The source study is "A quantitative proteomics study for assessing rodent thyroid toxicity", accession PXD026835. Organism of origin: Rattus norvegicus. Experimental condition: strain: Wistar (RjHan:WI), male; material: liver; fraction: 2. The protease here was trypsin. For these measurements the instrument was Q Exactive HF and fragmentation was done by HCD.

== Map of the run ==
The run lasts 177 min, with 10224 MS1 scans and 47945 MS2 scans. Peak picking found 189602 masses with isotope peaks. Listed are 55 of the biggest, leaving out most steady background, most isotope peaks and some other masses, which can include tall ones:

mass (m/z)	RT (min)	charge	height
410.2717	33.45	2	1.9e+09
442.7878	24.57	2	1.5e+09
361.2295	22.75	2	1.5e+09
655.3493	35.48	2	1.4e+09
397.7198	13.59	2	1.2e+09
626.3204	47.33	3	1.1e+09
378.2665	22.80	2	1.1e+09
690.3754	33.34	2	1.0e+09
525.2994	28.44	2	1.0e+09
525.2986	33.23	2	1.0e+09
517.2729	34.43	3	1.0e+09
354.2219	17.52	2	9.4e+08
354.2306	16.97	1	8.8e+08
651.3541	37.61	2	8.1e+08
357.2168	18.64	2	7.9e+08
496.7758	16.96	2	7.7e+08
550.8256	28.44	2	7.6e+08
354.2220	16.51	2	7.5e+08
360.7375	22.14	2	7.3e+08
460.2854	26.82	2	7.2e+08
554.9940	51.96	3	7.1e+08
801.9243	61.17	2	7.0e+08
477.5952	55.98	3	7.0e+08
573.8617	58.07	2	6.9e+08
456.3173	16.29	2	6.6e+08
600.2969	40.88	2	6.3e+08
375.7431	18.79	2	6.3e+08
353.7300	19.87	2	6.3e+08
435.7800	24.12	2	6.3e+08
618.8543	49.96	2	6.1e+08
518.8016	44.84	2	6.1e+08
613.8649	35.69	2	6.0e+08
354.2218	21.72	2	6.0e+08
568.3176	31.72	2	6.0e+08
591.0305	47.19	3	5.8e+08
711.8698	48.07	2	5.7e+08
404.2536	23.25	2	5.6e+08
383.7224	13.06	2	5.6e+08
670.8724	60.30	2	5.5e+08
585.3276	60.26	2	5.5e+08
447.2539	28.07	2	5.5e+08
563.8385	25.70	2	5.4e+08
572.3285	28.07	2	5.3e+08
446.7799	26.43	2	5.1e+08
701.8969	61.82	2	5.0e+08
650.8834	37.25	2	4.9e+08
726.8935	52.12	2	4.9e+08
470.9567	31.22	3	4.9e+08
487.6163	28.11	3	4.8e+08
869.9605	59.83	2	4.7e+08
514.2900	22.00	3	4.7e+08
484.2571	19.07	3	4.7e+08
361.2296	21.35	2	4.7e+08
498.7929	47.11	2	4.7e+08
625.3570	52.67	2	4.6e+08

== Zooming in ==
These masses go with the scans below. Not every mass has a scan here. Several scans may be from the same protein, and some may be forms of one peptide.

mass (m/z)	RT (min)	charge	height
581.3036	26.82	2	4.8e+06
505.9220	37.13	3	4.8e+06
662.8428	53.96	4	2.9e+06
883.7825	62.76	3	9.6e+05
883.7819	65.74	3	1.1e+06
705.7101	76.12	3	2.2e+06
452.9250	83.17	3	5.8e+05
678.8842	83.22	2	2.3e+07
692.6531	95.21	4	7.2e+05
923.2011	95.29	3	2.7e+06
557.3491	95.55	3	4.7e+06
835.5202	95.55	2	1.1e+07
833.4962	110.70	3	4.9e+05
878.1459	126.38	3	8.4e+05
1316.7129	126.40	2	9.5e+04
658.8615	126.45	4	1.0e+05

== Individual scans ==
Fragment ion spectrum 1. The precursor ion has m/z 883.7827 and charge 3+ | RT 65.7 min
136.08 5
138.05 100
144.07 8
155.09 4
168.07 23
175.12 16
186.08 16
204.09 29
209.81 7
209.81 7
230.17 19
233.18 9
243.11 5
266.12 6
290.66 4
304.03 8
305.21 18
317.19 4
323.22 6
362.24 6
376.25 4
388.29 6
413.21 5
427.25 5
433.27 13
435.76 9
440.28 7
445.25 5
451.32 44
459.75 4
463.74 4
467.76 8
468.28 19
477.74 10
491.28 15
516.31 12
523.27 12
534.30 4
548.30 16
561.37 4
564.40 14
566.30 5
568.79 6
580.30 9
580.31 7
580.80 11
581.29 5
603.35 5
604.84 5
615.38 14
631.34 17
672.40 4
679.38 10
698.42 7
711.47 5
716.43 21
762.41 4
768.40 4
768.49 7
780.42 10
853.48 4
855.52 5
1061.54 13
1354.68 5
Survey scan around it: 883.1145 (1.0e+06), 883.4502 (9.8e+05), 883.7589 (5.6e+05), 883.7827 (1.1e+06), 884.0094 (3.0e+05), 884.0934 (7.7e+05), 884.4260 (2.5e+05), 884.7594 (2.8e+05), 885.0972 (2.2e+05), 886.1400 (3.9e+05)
Sequence: [TMTpro]-GAM[Oxidation]VTHQNIMNDC[Carbamidomethyl]SGFIK[TMTpro] via the M+2 peak
Conf.: 0.98
Fragment ions:
451.32,y1
564.40,y2
711.47,y3
768.49,y4
855.52,y5
362.24,b1
433.27,b2
580.31,b3
679.38,b4
780.42,b5
523.27,b7^2+
580.30,b8^2+
516.31,b3-64
615.38,b4-64
716.43,b5-64
762.41,b5-18
853.48,b6-64
305.21,tag ion
580.80,b8^2+ isotope

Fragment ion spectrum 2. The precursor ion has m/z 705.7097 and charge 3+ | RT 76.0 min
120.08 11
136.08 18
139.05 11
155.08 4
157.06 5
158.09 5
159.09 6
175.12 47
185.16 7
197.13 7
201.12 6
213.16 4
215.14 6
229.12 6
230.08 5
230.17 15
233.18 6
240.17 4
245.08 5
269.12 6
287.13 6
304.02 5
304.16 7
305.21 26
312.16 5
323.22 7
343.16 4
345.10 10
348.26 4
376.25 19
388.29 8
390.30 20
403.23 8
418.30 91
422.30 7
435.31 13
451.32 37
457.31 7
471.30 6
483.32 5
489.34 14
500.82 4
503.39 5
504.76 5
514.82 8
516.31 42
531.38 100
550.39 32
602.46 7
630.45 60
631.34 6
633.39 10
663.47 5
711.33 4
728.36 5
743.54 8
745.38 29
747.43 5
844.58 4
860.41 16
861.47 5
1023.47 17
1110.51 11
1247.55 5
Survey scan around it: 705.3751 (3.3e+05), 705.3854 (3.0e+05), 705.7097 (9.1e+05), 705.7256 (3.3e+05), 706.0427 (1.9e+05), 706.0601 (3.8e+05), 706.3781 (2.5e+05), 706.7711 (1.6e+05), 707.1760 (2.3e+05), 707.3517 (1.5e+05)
Sequence: [TMTpro]-IIVIM[Oxidation]DSYDNDLVER
Conf.: 0.90
Fragment ions:
175.12,y1
304.16,y2
403.23,y3
516.31,y4
631.34,y5
745.38,y6
860.41,y7
1023.47,y8
1110.51,y9
418.30,b1
531.38,b2
630.45,b3
743.54,b4
158.09,y1-17
287.13,y2-17
728.36,y6-17
390.30,a1
503.39,a2
602.46,a3
185.16,internal IV-28
201.12,internal DL-28
213.16,internal IV
229.12,internal DL
230.08,internal DN
343.16,internal NDL
345.10,internal DND
136.08,immonium Y
305.21,tag ion

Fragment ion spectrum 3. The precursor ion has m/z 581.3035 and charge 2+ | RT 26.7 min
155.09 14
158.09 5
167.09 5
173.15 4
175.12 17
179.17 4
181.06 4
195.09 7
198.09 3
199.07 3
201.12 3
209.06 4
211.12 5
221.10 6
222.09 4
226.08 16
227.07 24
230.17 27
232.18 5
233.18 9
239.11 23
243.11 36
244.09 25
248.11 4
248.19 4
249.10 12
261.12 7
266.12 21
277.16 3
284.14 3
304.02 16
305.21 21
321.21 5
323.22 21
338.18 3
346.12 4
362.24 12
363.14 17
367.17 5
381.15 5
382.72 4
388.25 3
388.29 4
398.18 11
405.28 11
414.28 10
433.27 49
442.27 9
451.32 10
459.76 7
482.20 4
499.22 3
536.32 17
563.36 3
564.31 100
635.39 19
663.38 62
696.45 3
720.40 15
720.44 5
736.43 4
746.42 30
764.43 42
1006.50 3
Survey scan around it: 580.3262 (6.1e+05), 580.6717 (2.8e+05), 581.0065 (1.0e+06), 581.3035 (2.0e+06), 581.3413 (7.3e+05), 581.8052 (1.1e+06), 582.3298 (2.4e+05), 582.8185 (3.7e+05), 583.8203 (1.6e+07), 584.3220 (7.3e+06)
Sequence: [TMTpro]-GAMVTHQN
Conf.: 0.99
Fragment ions:
261.12,y2
398.18,y3
499.22,y4
362.24,b1
433.27,b2
564.31,b3
663.38,b4
764.43,b5
243.11,y2-18
244.09,y2-17
381.15,y3-17
482.20,y4-17
746.42,b5-18
405.28,a2
536.32,a3
635.39,a4
736.43,a5
201.12,internal VT
211.12,internal TH-28
221.10,internal TH-18
239.11,internal TH
266.12,internal HQ
338.18,internal VTH
367.17,internal THQ
305.21,tag ion

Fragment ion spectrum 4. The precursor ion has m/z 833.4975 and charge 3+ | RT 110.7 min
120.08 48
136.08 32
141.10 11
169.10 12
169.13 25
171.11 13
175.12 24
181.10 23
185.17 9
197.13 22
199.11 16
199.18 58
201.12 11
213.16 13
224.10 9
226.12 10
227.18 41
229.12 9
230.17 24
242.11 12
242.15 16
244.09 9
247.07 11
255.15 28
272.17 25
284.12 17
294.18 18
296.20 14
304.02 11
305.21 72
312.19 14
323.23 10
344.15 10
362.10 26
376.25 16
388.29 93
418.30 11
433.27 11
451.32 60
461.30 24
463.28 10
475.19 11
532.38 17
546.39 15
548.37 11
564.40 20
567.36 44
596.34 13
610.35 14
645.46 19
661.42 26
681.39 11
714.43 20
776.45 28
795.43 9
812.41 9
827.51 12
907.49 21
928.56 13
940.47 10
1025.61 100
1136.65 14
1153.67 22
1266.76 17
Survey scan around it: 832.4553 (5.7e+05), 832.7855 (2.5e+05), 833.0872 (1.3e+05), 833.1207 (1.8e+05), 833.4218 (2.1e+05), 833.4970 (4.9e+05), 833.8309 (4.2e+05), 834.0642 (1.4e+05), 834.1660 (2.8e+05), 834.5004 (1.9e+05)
Sequence: LLMDDLK[TMTpro]VLQPTIFPVVPR
Conf.: 0.99
Fragment ions:
175.12,y1
272.17,y2
567.36,y5
714.43,y6
827.51,y7
928.56,y8
1025.61,y9
1153.67,y10
1266.76,y11
1136.65,y17^2+
227.18,b2
255.15,y2-17
199.18,a2
294.18,internal PTI-18
296.20,internal PVV
312.19,internal PTI
344.15,internal DDL
362.10,internal MDD
475.19,internal LMDD
645.46,internal LK[TMTpro]V
661.42,internal DLK[TMTpro]
776.45,internal DDLK[TMTpro]
120.08,immonium F
305.21,tag ion

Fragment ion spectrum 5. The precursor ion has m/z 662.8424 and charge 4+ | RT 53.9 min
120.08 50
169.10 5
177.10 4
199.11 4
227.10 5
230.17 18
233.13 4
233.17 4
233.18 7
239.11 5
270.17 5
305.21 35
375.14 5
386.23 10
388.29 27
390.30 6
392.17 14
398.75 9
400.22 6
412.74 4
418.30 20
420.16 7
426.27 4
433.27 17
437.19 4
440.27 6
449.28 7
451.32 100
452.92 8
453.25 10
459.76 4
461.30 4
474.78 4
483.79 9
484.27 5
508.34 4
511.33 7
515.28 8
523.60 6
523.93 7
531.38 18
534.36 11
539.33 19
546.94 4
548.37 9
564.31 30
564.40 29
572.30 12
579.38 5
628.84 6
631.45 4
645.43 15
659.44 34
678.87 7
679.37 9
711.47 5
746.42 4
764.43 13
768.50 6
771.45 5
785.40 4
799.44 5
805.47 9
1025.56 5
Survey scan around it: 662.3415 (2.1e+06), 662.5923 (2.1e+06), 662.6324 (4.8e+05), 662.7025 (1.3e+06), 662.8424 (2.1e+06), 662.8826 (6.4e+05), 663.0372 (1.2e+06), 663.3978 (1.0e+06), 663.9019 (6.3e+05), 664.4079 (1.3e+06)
Sequence: [TMTpro]-GAMVTHQNIM[Oxidation]NDC[Carbamidomethyl]SGFIK[TMTpro] via the M+1 peak
Conf.: 0.90
Fragment ions:
451.32,y1
564.40,y2
711.47,y3
768.50,y4
433.27,b2
564.31,b3
764.43,b5
515.28,b7^2+
572.30,b8^2+
628.84,b9^2+
746.42,b5-18
120.08,immonium F
305.21,tag ion

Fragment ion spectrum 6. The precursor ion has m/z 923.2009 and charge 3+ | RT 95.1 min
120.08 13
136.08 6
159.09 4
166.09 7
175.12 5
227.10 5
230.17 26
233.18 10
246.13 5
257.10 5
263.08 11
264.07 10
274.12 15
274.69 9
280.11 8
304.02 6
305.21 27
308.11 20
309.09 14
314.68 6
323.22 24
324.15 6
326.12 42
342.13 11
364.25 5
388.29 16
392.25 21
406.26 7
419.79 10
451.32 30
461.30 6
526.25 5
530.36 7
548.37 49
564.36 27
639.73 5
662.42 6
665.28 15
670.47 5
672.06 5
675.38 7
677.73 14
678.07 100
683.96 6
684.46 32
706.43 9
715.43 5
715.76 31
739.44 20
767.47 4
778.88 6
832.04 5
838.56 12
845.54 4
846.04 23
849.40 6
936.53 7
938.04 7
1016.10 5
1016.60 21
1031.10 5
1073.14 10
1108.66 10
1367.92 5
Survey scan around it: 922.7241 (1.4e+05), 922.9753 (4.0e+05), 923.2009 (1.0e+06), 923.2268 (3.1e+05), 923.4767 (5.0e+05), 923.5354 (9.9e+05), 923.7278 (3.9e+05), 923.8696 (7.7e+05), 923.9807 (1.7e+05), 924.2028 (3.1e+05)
Sequence: [TMTpro]-TK[TMTpro]PK[TMTpro]PPEPEDLAIIC[Carbamidomethyl]F
Conf.: 0.99
Fragment ions:
166.09,y1
326.12,y2
406.26,b1
838.56,b2
419.79,b2^2+
1367.92,b4
684.46,b4^2+
846.04,b7^2+
1016.60,b10^2+
1073.14,b11^2+
1108.66,b12^2+
308.11,y2-18
324.15,internal PPE
342.13,internal PED
526.25,internal PEDLA
665.28,internal PPEPED
120.08,immonium F
305.21,tag ion

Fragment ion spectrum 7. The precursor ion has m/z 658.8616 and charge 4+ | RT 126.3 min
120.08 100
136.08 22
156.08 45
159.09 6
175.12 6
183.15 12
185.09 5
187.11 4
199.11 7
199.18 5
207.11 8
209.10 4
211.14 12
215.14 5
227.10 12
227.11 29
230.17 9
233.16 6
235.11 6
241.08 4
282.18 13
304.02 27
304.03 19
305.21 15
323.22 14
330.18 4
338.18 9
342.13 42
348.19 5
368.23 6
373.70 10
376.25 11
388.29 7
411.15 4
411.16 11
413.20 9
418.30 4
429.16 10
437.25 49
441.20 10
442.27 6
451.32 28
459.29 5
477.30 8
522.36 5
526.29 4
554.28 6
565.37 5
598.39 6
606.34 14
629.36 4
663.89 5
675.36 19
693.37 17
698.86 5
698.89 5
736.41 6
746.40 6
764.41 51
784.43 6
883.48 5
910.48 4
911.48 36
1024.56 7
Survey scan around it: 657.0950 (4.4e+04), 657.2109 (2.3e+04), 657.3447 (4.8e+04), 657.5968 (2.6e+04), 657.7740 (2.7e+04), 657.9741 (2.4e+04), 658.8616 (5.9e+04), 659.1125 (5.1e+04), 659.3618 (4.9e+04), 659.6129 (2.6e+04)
Sequence: [TMTpro]-ATESAFIASPEDVLISFLPLAH
Conf.: 0.99
Fragment ions:
156.08,y1
227.11,y2
437.25,y4
784.43,y7
376.25,b1
477.30,b2
606.34,b3
693.37,b4
764.41,b5
911.48,b6
1024.56,b7
209.10,y2-18
459.29,b2-18
675.36,b4-18
746.40,b5-18
736.41,a5
883.48,a6
183.15,internal LP-28
185.09,internal SP
199.11,internal PE-28
207.11,internal SF-28
211.14,internal LP
227.10,internal PE
235.11,internal SF
282.18,internal PLA
330.18,internal ISF-18
342.13,internal PED
348.19,internal ISF
429.16,internal SPED
441.20,internal PEDV
554.28,internal PEDVL
120.08,immonium F
305.21,tag ion

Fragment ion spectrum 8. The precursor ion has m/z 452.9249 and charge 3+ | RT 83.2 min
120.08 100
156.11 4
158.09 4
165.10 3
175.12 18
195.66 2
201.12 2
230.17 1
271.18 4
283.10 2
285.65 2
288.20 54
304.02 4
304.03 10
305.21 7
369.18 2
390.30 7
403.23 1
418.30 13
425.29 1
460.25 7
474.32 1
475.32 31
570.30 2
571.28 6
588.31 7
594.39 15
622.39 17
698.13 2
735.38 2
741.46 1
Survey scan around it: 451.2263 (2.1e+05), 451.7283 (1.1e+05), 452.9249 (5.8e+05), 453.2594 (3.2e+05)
Sequence: [TMTpro]-IGFFQGDIR
Conf.: 0.99
Fragment ions:
175.12,y1
288.20,y2
403.23,y3
460.25,y4
588.31,y5
735.38,y6
418.30,b1
475.32,b2
622.39,b3
158.09,y1-17
271.18,y2-17
570.30,y5-18
571.28,y5-17
285.65,y5-18^2+
390.30,a1
594.39,a3
120.08,immonium F
305.21,tag ion

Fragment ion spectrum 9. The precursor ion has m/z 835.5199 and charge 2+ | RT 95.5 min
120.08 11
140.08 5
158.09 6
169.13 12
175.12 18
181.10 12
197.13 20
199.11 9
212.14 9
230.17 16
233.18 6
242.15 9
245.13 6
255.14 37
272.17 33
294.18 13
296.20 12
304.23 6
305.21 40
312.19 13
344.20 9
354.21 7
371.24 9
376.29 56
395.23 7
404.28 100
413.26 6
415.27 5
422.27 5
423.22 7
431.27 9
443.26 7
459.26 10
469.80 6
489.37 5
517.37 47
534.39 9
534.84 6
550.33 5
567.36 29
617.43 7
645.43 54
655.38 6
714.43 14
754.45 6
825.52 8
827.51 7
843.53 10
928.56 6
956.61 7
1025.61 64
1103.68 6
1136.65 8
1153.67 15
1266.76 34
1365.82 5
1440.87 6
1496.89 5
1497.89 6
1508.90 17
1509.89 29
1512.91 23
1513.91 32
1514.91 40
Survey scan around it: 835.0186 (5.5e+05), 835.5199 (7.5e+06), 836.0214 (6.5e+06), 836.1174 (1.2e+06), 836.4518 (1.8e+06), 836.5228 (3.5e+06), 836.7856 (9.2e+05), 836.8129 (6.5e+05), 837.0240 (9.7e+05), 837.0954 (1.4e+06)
Relative to scan 4, this peptide measures about 828.45 Da lighter. Shared peaks include that scan's y2, y5, y6, y7, y8, y9, y10 and y11.
Sequence: [TMTpro]-VLQPTIFPVVPR
Conf.: 0.99
Fragment ions:
175.12,y1
272.17,y2
371.24,y3
567.36,y5
714.43,y6
827.51,y7
928.56,y8
1025.61,y9
1153.67,y10
1266.76,y11
404.28,b1
517.37,b2
645.43,b3
843.53,b5
956.61,b6
1103.68,b7
158.09,y1-17
255.14,y2-17
354.21,y3-17
550.33,y5-17
1136.65,y10-17
825.52,b5-18
376.29,a1
489.37,a2
617.43,a3
169.13,internal PV-28
181.10,internal PT-18
197.13,internal PV
199.11,internal PT
242.15,internal LQ
245.13,internal FP
294.18,internal PTI-18
296.20,internal PVV
312.19,internal PTI
344.20,internal FPV
443.26,internal FPVV
459.26,internal PTIF
655.38,internal PTIFPV
120.08,immonium F
305.21,tag ion

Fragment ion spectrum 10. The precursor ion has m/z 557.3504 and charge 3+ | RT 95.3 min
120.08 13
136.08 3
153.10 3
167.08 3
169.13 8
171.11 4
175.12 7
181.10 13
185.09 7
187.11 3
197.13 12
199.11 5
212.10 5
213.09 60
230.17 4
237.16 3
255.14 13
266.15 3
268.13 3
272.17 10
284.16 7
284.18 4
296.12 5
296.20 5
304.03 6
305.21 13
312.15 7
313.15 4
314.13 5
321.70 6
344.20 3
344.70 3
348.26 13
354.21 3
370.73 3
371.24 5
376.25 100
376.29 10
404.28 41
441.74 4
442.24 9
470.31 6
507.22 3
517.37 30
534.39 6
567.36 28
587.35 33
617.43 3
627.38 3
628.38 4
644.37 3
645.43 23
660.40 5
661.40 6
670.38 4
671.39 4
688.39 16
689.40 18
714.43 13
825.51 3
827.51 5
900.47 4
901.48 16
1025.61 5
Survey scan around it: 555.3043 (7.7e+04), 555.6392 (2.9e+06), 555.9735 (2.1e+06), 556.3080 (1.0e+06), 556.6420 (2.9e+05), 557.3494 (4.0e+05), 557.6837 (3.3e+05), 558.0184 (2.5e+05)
Same neutral mass as scan 9, in a different charge state and at about the same time. Shared peaks include scan 9's b3, y1, y2, y3, y5, y6, y7 and y9.
Sequence: [TMTpro]-VLQPTIFPVVPR
Conf.: 0.99
Fragment ions:
175.12,y1
272.17,y2
371.24,y3
470.31,y4
567.36,y5
284.18,y5^2+
714.43,y6
827.51,y7
1025.61,y9
404.28,b1
517.37,b2
645.43,b3
255.14,y2-17
354.21,y3-17
825.51,b5-18
376.29,a1
617.43,a3
296.20,internal PVV
344.20,internal FPV
120.08,immonium F
305.21,tag ion

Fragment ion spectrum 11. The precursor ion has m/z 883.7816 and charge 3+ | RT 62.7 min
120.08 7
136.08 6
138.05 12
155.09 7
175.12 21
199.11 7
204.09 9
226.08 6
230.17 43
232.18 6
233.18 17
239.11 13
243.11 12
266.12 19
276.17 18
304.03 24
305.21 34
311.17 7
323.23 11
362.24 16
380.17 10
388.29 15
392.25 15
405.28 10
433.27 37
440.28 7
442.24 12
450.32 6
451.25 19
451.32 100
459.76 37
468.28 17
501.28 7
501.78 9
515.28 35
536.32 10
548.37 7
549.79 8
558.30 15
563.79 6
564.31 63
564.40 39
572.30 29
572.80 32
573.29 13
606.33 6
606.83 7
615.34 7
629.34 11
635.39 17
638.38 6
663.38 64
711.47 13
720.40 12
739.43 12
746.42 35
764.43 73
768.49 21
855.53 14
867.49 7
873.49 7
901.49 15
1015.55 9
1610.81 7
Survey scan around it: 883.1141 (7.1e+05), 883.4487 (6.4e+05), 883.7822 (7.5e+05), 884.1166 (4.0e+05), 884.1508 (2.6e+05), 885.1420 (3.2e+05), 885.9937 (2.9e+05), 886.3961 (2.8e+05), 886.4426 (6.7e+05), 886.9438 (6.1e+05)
Sequence: [TMTpro]-GAMVTHQNIM[Oxidation]NDC[Carbamidomethyl]SGFIK[TMTpro] via the M+2 peak
Conf.: 0.90
Fragment ions:
451.32,y1
564.40,y2
711.47,y3
768.49,y4
855.53,y5
1015.55,y6
362.24,b1
433.27,b2
564.31,b3
663.38,b4
764.43,b5
901.49,b6
451.25,b6^2+
515.28,b7^2+
572.30,b8^2+
746.42,b5-18
442.24,b6-18^2+
563.79,b8-17^2+
405.28,a2
536.32,a3
635.39,a4
873.49,a6
239.11,internal TH
243.11,internal QN
266.12,internal HQ
380.17,internal HQN
120.08,immonium F
305.21,tag ion
572.80,b8^2+ isotope

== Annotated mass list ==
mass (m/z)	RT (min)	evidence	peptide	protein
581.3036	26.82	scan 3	[TMTpro]-GAMVTHQN	Acsl1
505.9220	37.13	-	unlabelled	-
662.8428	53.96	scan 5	[TMTpro]-GAMVTHQNIM[Oxidation]NDC[Carbamidomethyl]SGFIK[TMTpro] via the M+1 peak	Acsl1
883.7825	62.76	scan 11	[TMTpro]-GAMVTHQNIM[Oxidation]NDC[Carbamidomethyl]SGFIK[TMTpro] via the M+2 peak	Acsl1
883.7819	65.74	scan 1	[TMTpro]-GAM[Oxidation]VTHQNIMNDC[Carbamidomethyl]SGFIK[TMTpro] via the M+2 peak	Acsl1
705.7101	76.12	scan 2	[TMTpro]-IIVIM[Oxidation]DSYDNDLVER	Acsl1
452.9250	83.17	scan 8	[TMTpro]-IGFFQGDIR	Acsl1 (or a close relative)
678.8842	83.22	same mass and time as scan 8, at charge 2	[TMTpro]-IGFFQGDIR	Acsl1 (or a close relative)
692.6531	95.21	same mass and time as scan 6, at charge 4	[TMTpro]-TK[TMTpro]PK[TMTpro]PPEPEDLAIIC[Carbamidomethyl]F	Acsl1
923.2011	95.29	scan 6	[TMTpro]-TK[TMTpro]PK[TMTpro]PPEPEDLAIIC[Carbamidomethyl]F	Acsl1
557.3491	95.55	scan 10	[TMTpro]-VLQPTIFPVVPR	Acsl1
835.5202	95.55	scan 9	[TMTpro]-VLQPTIFPVVPR	Acsl1
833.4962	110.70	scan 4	LLMDDLK[TMTpro]VLQPTIFPVVPR	Acsl1
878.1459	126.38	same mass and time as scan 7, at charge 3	[TMTpro]-ATESAFIASPEDVLISFLPLAH	Acsl1
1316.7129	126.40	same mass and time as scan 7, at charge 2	[TMTpro]-ATESAFIASPEDVLISFLPLAH	Acsl1
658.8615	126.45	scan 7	[TMTpro]-ATESAFIASPEDVLISFLPLAH	Acsl1

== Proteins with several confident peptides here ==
- Scans 1, 2, 3, 4, 5, 6, 7, 8, 9, 10 and 11: 8 peptides of Long-chain-fatty-acid--CoA ligase 1 (Acsl1, P18163). These scans cover residues 224-238, 261-276, 286-325 and 342-369 of its 699 residues. 1 of the peptides could also come from a close relative.